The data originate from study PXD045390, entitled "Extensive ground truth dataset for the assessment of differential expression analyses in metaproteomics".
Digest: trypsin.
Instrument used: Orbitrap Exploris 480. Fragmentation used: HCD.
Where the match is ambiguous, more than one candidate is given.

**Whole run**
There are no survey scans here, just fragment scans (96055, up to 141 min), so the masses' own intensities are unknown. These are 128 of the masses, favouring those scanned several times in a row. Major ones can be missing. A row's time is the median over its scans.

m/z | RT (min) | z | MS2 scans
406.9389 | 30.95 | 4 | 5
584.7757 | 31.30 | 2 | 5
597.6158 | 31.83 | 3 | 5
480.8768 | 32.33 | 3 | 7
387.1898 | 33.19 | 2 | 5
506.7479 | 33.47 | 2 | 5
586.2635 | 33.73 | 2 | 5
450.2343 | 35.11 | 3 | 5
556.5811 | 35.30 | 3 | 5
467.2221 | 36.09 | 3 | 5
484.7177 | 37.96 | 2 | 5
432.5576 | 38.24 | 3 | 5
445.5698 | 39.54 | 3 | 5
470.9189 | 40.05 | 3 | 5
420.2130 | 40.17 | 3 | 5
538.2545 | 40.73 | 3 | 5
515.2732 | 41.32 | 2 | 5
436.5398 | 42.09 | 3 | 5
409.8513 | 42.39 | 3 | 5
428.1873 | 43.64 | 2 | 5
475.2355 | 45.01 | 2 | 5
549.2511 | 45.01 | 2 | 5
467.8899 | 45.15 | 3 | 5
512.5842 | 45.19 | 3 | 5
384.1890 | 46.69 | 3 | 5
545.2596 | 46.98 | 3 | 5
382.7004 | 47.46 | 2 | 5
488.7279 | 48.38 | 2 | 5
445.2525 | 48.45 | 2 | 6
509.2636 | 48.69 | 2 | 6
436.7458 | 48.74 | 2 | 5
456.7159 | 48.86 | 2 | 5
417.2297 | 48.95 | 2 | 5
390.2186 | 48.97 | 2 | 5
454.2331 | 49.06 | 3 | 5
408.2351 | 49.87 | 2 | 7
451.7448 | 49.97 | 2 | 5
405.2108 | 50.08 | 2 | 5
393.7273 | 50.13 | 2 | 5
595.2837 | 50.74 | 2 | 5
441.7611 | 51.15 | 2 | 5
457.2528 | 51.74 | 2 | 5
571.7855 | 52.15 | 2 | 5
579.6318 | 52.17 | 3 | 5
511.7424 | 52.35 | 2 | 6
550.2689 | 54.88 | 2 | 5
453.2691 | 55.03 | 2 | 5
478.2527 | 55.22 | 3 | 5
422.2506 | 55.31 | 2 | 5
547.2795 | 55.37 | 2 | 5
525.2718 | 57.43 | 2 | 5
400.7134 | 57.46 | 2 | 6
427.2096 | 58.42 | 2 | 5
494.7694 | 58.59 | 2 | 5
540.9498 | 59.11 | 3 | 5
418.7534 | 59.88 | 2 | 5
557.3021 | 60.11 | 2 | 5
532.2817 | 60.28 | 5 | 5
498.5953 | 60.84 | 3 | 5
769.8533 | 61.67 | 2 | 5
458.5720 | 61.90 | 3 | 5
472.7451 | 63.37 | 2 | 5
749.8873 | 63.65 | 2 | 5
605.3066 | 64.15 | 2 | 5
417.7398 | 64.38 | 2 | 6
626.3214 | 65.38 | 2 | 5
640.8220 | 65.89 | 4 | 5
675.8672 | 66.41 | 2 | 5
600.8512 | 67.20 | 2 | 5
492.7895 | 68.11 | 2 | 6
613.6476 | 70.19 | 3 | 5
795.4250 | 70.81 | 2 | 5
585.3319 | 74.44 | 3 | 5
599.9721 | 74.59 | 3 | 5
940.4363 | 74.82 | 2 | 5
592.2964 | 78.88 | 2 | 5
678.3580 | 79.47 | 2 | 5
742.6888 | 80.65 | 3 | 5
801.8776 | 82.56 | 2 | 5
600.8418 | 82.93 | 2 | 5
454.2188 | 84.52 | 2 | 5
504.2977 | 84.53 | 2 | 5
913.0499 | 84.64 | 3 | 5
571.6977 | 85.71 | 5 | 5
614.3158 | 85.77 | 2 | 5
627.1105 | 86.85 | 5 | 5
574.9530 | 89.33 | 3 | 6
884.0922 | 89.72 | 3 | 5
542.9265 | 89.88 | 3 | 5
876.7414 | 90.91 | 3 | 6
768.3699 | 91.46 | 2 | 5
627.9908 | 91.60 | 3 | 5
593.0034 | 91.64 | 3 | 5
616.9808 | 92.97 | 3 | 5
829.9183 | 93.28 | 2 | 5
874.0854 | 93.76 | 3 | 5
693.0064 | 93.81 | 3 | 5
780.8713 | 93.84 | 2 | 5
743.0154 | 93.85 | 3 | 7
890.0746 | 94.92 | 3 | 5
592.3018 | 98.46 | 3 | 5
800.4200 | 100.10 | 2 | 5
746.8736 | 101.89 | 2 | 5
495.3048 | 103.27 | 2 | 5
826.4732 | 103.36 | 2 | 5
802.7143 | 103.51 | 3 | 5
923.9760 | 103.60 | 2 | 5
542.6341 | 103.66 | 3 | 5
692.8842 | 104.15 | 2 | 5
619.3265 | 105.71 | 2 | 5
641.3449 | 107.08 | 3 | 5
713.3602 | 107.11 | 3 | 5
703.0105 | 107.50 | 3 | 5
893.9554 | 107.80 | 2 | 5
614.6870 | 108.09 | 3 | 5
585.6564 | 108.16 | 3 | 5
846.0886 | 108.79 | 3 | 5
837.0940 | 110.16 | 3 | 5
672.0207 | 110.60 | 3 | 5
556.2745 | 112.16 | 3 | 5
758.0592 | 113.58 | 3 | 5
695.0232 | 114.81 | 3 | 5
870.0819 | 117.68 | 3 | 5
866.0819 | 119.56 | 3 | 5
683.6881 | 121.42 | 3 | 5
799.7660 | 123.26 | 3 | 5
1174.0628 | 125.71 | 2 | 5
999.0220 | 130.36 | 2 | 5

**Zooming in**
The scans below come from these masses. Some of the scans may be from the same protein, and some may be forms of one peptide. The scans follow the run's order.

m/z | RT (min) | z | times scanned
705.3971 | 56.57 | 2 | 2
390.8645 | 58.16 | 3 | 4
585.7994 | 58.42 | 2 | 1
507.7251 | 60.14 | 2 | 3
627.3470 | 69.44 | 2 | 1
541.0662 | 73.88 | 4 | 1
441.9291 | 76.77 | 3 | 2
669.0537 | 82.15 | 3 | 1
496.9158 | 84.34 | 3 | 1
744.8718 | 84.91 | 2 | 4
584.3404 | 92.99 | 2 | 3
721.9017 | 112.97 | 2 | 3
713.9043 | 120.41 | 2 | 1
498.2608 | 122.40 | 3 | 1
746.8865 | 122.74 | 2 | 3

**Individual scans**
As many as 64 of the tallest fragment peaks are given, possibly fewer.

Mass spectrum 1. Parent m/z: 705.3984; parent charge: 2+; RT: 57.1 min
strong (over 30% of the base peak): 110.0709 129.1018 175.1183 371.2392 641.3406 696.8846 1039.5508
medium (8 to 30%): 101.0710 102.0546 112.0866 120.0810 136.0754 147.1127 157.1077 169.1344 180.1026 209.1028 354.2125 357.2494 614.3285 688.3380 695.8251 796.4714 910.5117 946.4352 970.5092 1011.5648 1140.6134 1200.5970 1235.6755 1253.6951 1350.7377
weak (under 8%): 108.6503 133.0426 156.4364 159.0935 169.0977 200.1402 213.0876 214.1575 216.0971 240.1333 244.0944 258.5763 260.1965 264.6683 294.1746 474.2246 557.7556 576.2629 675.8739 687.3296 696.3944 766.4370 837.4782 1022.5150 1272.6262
Putative peptide: RLGIINENEPVR
Confidence: very high, 99%
Assigned peaks:
precursor-NH3++	696.88
b9+	1039.55
y1+	175.12
y3+	371.24
b11+	1235.68
y3-NH3+	354.21
y11+	1253.70
y5+	614.33
b7+	796.47
y10+	1140.61
y1-H2O+	157.11
b8+	910.51
y8+	970.51
a9+	1011.56
imm. R-NH3	112.09
imm. E	102.05
int(NE)	244.09
b9-NH3+	1022.52
int(NE-CO)	216.10
precursor-H2O++	696.39

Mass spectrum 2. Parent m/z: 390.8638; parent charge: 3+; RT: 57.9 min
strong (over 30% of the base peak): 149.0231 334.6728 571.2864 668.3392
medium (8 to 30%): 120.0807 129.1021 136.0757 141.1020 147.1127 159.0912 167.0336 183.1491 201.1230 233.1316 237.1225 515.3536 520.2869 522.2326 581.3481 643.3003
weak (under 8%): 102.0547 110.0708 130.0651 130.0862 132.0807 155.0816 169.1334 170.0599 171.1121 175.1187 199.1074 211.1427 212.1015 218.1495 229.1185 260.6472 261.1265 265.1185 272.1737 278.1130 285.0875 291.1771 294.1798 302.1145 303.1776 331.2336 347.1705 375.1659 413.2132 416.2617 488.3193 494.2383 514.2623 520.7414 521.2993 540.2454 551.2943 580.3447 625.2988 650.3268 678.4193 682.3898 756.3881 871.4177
Putative peptide: LWDIETHEK
Confidence: high, 90%
Assigned peaks:
y1+	147.11
imm. W	159.09
y1-H2O+	129.10
y5+	643.30
y4+	514.26
y1-NH3+	130.09
a2+	272.17
y7+	871.42
y6+	756.39
y8-NH3++	520.74
imm. H	110.07
imm. E	102.05
y3+	413.21
y5-H2O+	625.30

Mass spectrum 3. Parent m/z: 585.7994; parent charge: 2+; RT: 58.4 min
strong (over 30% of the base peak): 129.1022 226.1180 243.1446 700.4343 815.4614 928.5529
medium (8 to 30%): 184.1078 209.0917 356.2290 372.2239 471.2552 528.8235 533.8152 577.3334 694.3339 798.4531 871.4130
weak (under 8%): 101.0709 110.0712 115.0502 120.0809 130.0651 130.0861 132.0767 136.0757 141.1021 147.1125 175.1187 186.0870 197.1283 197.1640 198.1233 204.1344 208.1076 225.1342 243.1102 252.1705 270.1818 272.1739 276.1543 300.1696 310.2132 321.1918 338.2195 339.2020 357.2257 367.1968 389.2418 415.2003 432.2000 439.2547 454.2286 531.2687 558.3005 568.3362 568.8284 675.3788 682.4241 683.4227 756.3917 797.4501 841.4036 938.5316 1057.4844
Same neutral mass as scan 2, in a different charge state and at about the same time. Shared peaks include scan 2's y1+, y6+ and y7+.
Putative peptide: LWDIETHEK
Confidence: high, 90%
Assigned peaks:
y1-H2O+	129.10
y7+	871.41
a2+	272.17
y1+	147.11
imm. H	110.07
y6+	756.39
y8+	1057.48
y2+	276.15
b2+	300.17
y1-NH3+	130.09
b3+	415.20
Apparently also in the isolation window: NKIDPTLTLR, charge 2, m/z 585.85; its peaks: y1+ 175.12, b2+ 243.14, b3+ 356.23, b4+ 471.26, y6+ 700.43, y7+ 815.46

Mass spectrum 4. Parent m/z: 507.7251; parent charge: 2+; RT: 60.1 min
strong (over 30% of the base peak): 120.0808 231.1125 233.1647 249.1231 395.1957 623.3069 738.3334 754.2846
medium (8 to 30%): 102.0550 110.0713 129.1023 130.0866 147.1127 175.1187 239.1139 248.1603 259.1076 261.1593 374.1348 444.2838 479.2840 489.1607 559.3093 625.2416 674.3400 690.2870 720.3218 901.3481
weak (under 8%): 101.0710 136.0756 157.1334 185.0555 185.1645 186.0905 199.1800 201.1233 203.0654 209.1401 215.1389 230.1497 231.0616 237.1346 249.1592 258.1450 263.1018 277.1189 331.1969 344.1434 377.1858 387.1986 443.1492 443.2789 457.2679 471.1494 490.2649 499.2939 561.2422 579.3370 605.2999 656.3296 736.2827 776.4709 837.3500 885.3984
Putative peptide: EFDDLM[Oxidation]TK
Confidence: high, 90%
Assigned peaks:
imm. F	120.08
y6+	738.33
a2+	249.12
y5+	623.31
y3+	395.20
b2-H2O+	259.11
y6-CH4SO+	674.34
y2+	248.16
y1-H2O+	129.10
y1+	147.11
b4-H2O+	489.16
a1+	102.06
b3-H2O+	374.13
y4-CH4SO+	444.28
y6-H2O+	720.32
y5-CH4SO+	559.31
y1-NH3+	130.09
y2-H2O+	230.15
y3-CH4SO+	331.20
b2+	277.12
int(DD)	231.06
y4-H2O+	490.26
y7+	885.40
y3-H2O+	377.19
int(DD-CO)	203.07
int(DDL)	344.14
int(FD)	263.10
y5-H2O+	605.30

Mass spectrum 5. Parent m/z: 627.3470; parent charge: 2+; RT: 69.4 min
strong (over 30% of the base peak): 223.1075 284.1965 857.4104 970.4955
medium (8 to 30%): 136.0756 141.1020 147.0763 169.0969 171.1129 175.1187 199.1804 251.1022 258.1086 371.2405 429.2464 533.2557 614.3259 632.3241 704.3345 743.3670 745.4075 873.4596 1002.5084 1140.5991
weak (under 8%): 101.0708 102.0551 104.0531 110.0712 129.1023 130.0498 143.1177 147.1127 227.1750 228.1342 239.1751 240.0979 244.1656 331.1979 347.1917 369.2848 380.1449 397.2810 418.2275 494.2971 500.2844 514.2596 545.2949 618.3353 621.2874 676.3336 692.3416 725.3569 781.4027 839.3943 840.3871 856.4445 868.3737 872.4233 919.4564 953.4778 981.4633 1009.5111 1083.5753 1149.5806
Compared with scan 1, the neutral mass is about 156.10 Da lighter. Shared peaks include that scan's y1+, y3+, y5+, y8+ and y10+.
Putative peptide: LGIINENEPVR
Confidence: very high, 99%
Assigned peaks:
y7+	857.41
y8+	970.50
b3+	284.20
y5+	614.33
y6+	743.37
y3+	371.24
y10+	1140.60
b2+	171.11
int(II-CO)	199.18
y1+	175.12
y7-NH3+	840.39
a4+	369.28
a2+	143.12
y4+	500.28
int(II)	227.18
y7-H2O+	839.39
y6-H2O+	725.36
y9+	1083.58
imm. E	102.06
int(IN)	228.13
b5-NH3+	494.30
b4+	397.28
precursor-H2O++	618.34
Apparently also in the isolation window: SYEQLVDAAEK, charge 2, m/z 626.81; its peaks: y1+ 147.11, b2+ 251.10, y3+ 347.19, b3+ 380.14, y4+ 418.23, y5+ 533.26, b5+ 621.29, y6+ 632.32, y7+ 745.41, y9+ 1002.51

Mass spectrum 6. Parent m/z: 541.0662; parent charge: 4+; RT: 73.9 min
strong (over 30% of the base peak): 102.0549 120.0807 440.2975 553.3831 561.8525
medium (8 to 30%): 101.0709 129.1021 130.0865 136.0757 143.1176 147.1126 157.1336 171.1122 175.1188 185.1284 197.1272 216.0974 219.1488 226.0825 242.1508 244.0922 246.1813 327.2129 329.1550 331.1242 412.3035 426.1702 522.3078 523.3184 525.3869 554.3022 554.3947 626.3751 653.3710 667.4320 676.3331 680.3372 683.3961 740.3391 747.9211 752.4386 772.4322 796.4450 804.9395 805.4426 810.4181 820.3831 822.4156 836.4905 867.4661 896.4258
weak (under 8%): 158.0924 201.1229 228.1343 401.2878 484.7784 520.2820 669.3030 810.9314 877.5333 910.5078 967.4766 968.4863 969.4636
Putative peptide: RLGIINENEPVRGTGPVLVK
Confidence: high, 90%
Assigned peaks:
b4+	440.30
y11++	561.85
b5+	553.38
imm. E	102.05
y1+	147.11
y1-H2O+	129.10
y13++	683.40
b6+	667.43
a4+	412.30
y15++ M+1	805.44
y15++	804.94
y12++	626.38
int(GTG)	216.10
y1-NH3+	130.09
b3+	327.21
y14++	747.92
a5+	525.39
y2+	246.18
b8+	910.51
b9++	520.28

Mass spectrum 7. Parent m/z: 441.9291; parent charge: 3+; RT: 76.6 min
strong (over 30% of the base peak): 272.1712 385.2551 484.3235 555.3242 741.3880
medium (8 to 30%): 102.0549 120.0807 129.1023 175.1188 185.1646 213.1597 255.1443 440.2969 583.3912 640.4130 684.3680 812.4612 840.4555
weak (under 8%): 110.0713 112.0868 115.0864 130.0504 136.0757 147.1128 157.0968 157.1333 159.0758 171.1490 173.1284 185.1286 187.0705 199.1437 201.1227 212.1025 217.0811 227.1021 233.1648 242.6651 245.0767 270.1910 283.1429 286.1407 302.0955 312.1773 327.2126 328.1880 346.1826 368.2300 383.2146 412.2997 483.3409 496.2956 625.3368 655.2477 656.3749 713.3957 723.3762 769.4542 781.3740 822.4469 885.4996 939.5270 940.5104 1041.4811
Putative peptide: RLGIDEGVVLPR
Confidence: very high, 99%
Assigned peaks:
y4+	484.32
b7+	741.39
y3+	385.26
b5+	555.32
y2+	272.17
imm. E	102.05
b8+	840.46
int(VL-CO)	185.16
y6+	640.41
y2-NH3+	255.14
b4+	440.30
y1+	175.12
a8+	812.46
int(GV-CO)	129.10
b6+	684.37
y5+	583.39
int(VL)	213.16
b3+	327.21
int(DE)	245.08
a7+	713.40
b7-H2O+	723.38
a4+	412.30
int(VV-CO)	171.15
a6+	656.37
int(GV)	157.10
y7+	769.45
b9+	939.53
int(VV)	199.14
y4++	242.67
b2+	270.19
int(EG)	187.07
int(DE-CO)	217.08
int(EG-CO)	159.08
y3-NH3+	368.23
int(DEG)	302.10
b8-H2O+	822.45
imm. R-NH3	112.09
int(GID)	286.14

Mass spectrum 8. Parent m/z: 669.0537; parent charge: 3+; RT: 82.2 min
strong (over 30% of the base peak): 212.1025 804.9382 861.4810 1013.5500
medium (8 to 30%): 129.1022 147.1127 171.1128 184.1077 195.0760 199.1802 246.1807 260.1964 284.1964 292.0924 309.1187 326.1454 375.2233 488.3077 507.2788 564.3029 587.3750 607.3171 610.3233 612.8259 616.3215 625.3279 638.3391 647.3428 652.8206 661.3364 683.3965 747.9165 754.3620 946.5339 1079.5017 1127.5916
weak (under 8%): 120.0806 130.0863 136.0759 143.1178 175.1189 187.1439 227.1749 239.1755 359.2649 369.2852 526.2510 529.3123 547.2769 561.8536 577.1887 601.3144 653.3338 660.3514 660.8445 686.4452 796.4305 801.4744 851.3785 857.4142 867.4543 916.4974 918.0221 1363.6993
Relative to scan 6, the neutral mass is about 156.10 Da lighter. Shared peaks include scan 6's y1+, y2+, y11++, y13++, y14++ and y15++. Shifted by that mass: scan 6's b3+ to 171.11 (b2+ here), b4+ to 284.20 (b3+ here).
Putative peptide: LGIINENEPVRGTGPVLVK
Confidence: very high, 99%
Assigned peaks:
y15++	804.94
y16++	861.48
y1+	147.11
b3+	284.20
y18++	946.53
y1-H2O+	129.10
y14++	747.92
y13++	683.40
b2+	171.11
b12-NH3++	638.34
y2+	246.18
a2+	143.12
y11++	561.85
y1-NH3+	130.09
y17++	918.02
y15-NH3++	796.43
y3+	359.26
Apparently also in the isolation window: NPNPDDVVIDIK, charge 2, m/z 669.85; its peaks: b2+ 212.10, y2+ 260.20, b3+ 326.15, y3+ 375.22, y4+ 488.31, y5+ 587.38, y6+ 686.45, y7+ 801.47, y8+ 916.50, y9+ 1013.55, b10+ 1079.50, y10+ 1127.59

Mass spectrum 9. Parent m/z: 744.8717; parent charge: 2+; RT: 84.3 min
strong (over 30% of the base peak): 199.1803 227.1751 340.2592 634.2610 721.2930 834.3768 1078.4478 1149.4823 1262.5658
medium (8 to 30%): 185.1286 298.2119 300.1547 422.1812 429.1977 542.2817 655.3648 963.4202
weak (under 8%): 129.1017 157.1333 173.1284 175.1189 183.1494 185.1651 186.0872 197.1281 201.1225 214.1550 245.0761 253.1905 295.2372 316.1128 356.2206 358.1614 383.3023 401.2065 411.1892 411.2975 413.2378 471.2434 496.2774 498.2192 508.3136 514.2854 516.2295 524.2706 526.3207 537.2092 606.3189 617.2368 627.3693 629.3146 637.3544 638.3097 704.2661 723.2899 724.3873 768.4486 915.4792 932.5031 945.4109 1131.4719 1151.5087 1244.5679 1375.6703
Putative peptide: IILADEISPDSC[Carbamidomethyl]R
Confidence: very high, 99%
Assigned peaks:
b2+	227.18
y6+	721.29
a2+	199.18
y10+	1149.48
y11+	1262.57
y9+	1078.45
y5+	634.26
y7+	834.38
b3+	340.26
y8+	963.42
int(LADE)	429.20
y3+	422.18
b6+	655.36
int(LAD)	300.15
int(ILA)	298.21
int(LA)	185.13
b4+	411.30
int(DEI)	358.16
int(ADE)	316.11
int(DE)	245.08
b5+	526.32
y1+	175.12
int(LA-CO)	157.13
y8-H2O+	945.41
y4+	537.21
int(ILAD)	413.24
a6+	627.37
b7+	768.45
y5-NH3+	617.24
b6-H2O+	637.35
y10-H2O+	1131.47
b5-H2O+	508.31
a4+	383.30
y6-NH3+	704.27
y11-H2O+	1244.57
int(IS-CO)	173.13
int(IS)	201.12

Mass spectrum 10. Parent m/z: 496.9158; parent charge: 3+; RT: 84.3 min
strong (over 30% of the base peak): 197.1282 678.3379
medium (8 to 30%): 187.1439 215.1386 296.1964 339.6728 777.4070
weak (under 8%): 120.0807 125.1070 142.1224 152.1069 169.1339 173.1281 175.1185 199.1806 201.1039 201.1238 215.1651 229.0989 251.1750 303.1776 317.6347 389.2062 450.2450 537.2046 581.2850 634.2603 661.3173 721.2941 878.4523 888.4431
Same neutral mass as scan 9, in a different charge state and at about the same time. Shared peaks include scan 9's y1+, y4+, y5+ and y6+.
Putative peptide: IILADEISPDSC[Carbamidomethyl]R
Confidence: high, 90%
Assigned peaks:
y1+	175.12
y5+	634.26
y6+	721.29
a2+	199.18
y5++	317.63
y4+	537.20
Apparently also in the isolation window: LTVPMFQR, charge 2, m/z 496.27; its peaks: b2+ 215.14, y2+ 303.18, y3+ 450.25, y4+ 581.29, y5+ 678.34, y6+ 777.41, y7+ 878.45

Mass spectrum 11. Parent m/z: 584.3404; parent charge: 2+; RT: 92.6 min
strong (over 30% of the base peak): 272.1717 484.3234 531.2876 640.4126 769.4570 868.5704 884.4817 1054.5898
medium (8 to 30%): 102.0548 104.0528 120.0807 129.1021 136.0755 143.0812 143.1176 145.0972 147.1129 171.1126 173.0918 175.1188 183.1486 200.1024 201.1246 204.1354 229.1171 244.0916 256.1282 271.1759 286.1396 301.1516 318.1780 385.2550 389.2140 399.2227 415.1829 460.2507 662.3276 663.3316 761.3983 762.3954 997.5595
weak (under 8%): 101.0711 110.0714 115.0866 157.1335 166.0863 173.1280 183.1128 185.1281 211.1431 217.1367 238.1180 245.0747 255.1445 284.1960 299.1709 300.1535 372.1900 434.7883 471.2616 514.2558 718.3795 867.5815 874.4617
Compared with scan 7, this peptide measures about 156.10 Da lighter. Shared peaks include scan 7's y1+, y2+, y3+, y4+, y6+ and y7+. Shifted by that mass: that scan's b3+ to 171.11 (b2+ here), b4+ to 284.20 (b3+ here), b5+ to 399.22 (b4+ here).
Putative peptide: LGIDEGVVLPR
Confidence: very high, 99%
Assigned peaks:
y8+	884.48
y6+	640.41
y4+	484.32
y7+	769.46
y10+	1054.59
y2+	272.17
b2+	171.11
y3+	385.26
a2+	143.12
b4+	399.22
imm. E	102.05
int(ID)	229.12
int(GID)	286.14
y1+	175.12
int(LP-CO)	183.15
int(GIDE)	415.18
int(ID-CO)	201.12
y9+	997.56
b3+	284.20
int(LP)	211.14
int(DE)	245.07
y2-NH3+	255.14
Apparently also in the isolation window: ATTVGEINEAVMAAANGK, charge 3, m/z 582.96; its peaks: y1+ 147.11, b2+ 173.09, y2+ 204.14, y3+ 318.18, y4+ 389.21, y5+ 460.25, y6+ 531.29, y7+ 662.33, y8+ 761.40

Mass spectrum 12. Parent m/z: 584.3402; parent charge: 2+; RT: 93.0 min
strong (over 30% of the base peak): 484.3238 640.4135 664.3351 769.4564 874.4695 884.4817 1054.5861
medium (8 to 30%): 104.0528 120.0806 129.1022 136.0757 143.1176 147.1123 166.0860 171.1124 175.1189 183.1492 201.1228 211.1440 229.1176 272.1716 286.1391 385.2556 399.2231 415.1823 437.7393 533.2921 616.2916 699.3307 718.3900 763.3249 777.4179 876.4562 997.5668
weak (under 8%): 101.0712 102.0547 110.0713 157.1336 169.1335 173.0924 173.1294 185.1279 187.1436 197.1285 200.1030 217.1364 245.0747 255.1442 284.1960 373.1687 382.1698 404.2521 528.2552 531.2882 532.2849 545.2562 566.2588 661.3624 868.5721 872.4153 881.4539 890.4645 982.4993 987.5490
Same precursor as scan 11 and at about the same time. The peaks in common include scan 11's y2+, y3+, y4+, y6+, y7+, y8+, y9+ and y10+.
Putative peptide: LGIDEGVVLPR
Confidence: very high, 99%
Assigned peaks:
y8+	884.48
y6+	640.41
y4+	484.32
y7+	769.46
y10+	1054.59
y2+	272.17
int(LP-CO)	183.15
y3+	385.26
b2+	171.11
y1+	175.12
a2+	143.12
int(ID)	229.12
b4+	399.22
int(ID-CO)	201.12
int(GID)	286.14
int(GIDE)	415.18
int(LP)	211.14
y9+	997.57
int(DE)	245.07
imm. E	102.05
b3+	284.20
y2-NH3+	255.14

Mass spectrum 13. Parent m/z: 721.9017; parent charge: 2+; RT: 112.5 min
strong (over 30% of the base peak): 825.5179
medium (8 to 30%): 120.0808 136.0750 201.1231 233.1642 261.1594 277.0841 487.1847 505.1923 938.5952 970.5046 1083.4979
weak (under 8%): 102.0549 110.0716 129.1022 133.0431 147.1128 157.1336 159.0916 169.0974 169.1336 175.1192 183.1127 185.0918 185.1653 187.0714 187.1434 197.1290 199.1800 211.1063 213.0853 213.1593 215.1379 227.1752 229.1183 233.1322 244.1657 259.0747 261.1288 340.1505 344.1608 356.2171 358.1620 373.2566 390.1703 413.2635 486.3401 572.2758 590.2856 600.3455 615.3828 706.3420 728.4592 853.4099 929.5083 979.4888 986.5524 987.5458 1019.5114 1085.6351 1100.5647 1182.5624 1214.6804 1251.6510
Putative peptide: EVEM[Oxidation]IPLEIVVR
Confidence: very high, 99%
Assigned peaks:
y7+	825.52
b4-H2O+	487.18
int(EM[Oxidation])	277.08
a2+	201.12
y8+	938.60
b4+	505.19
b3-H2O+	340.15
int(EM[Oxidation]-H2O)	259.07
a1+	102.05
y1+	175.12
b2+	229.12
int(IV-CO)	185.17
int(LEI)	356.22
b3+	358.16
y7++	413.26
y10+	1214.68
int(EM[Oxidation]I)	390.17
int(M[Oxidation]I-CO)	233.13
y9+	1085.64
b2-H2O+	211.11
y6+	728.46
y5+	615.38
y3+	373.26
int(IV)	213.16
int(M[Oxidation]I)	261.13
y4+	486.34

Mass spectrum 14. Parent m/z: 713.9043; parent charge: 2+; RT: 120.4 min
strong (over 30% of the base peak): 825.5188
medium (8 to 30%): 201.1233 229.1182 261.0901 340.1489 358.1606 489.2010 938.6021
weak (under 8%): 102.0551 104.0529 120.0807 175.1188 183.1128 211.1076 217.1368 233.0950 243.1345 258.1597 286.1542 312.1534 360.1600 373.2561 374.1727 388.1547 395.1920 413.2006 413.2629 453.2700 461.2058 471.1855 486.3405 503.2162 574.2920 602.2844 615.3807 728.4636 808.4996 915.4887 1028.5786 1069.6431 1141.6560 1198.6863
Against scan 13, this peptide measures about 15.99 Da lighter. Recurring here: scan 13's y1+, y3+, y4+, y5+, y6+, y7+, y7++ and y8+. Moved by the same mass: scan 13's b4+ to 489.20, y9+ to 1069.64, y10+ to 1198.69.
Putative peptide: EVEMIPLEIVVR
Confidence: very high, 99%
Assigned peaks:
y7+	825.52
b3+	358.16
a2+	201.12
b3-H2O+	340.15
b4+	489.20
y8+	938.60
int(EM)	261.09
b2+	229.12
y10+	1198.69
y9+	1069.64
b2-H2O+	211.11
b4-H2O+	471.19
a1+	102.06
imm. M	104.05
y1+	175.12
y4+	486.34
y7++	413.26
y5+	615.38
a4+	461.21
b5+	602.28
y6+	728.46
int(EMI)	374.17
int(VEM)	360.16
a5+	574.29
int(EM-CO)	233.10
y3+	373.26
int(LE)	243.13
int(IPLE)	453.27
y7-NH3+	808.50

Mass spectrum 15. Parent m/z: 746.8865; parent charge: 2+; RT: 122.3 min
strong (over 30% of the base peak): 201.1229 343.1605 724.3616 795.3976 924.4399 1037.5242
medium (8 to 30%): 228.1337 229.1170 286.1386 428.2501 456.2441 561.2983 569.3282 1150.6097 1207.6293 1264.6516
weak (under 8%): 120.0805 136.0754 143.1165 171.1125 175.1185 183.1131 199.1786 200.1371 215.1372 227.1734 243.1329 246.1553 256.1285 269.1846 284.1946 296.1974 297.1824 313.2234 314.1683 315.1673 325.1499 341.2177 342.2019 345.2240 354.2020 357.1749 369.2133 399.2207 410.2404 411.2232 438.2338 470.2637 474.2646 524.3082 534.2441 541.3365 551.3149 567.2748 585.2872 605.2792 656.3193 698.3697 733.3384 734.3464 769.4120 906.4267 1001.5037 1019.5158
Putative peptide: DLGGLLEAYSEVAR
Confidence: very high, 99%
Assigned peaks:
y8+	924.44
y9+	1037.52
y7+	795.40
b4+	343.16
a2+	201.12
y6+	724.36
b5+	456.24
y12+	1264.65
a5+	428.25
y5+	561.30
b2+	229.12
int(LGG)	228.13
y10+	1150.61
y11+	1207.63
b3+	286.14
b6+	569.33
int(LGGL)	341.22
y1+	175.12
y2+	246.16
a6+	541.34
y8-H2O+	906.43
b5-H2O+	438.23
y3+	345.22
b7+	698.37
int(LE)	243.13
y4+	474.26
int(LG)	171.11
imm. Y	136.08
a4+	315.17
b4-H2O+	325.15
b8+	769.41
int(LL-CO)	199.18
b6-H2O+	551.31
int(LEA)	314.17
int(GLL)	284.19
int(LG-CO)	143.12
int(LE-CO)	215.14
int(LL)	227.17

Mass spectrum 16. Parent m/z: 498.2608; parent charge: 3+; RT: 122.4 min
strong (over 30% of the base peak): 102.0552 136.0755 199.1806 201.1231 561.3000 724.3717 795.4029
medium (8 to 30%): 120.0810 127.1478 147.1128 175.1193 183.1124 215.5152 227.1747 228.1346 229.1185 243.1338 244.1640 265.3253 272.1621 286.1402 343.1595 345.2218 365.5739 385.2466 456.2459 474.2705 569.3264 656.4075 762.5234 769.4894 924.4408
The same neutral mass as scan 15, in a different charge state and at about the same time. The peaks in common include that scan's b6+, y1+, y3+, y4+, y5+, y6+, y7+ and y8+.
Putative peptide: DLGGLLEAYSEVAR
Confidence: very high, 99%
Assigned peaks:
a2+	201.12
imm. Y	136.08
y5+	561.30
y7+	795.40
imm. E	102.06
int(LL-CO)	199.18
y6+	724.37
y8+	924.44
int(LGG)	228.13
int(LL)	227.17
y4+	474.27
y3+	345.22
y1+	175.12
b5+	456.25
int(LE)	243.13
b6+	569.33
b2+	229.12
b4+	343.16
b3+	286.14

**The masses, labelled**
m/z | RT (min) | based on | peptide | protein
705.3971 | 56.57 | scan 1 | RLGIINENEPVR | purC
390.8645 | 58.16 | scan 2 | LWDIETHEK | purC
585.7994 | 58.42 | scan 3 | LWDIETHEK | purC
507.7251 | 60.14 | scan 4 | EFDDLM[Oxidation]TK | dppA
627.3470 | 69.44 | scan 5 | LGIINENEPVR | purC
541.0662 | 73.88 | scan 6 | RLGIINENEPVRGTGPVLVK | purC
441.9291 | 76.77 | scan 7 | RLGIDEGVVLPR | purC
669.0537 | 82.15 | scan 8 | LGIINENEPVRGTGPVLVK | purC
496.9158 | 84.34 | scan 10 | IILADEISPDSC[Carbamidomethyl]R | purC
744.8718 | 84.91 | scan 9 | IILADEISPDSC[Carbamidomethyl]R | purC
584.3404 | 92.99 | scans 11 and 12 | LGIDEGVVLPR | purC
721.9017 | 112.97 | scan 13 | EVEM[Oxidation]IPLEIVVR | purC
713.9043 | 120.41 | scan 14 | EVEMIPLEIVVR | purC
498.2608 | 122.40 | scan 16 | DLGGLLEAYSEVAR | purC
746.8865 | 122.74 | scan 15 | DLGGLLEAYSEVAR | purC

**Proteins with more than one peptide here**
- Scans 1, 2, 3, 5, 6, 7, 8, 9, 10, 11, 12, 13, 14, 15 and 16: 10 peptides of Phosphoribosylaminoimidazole-succinocarboxamide synthase (purC, Q1MG29, Rhizobium johnstonii). These scans cover residues 83-94, 104-115, 191-212 and 221-254 of its 254 residues.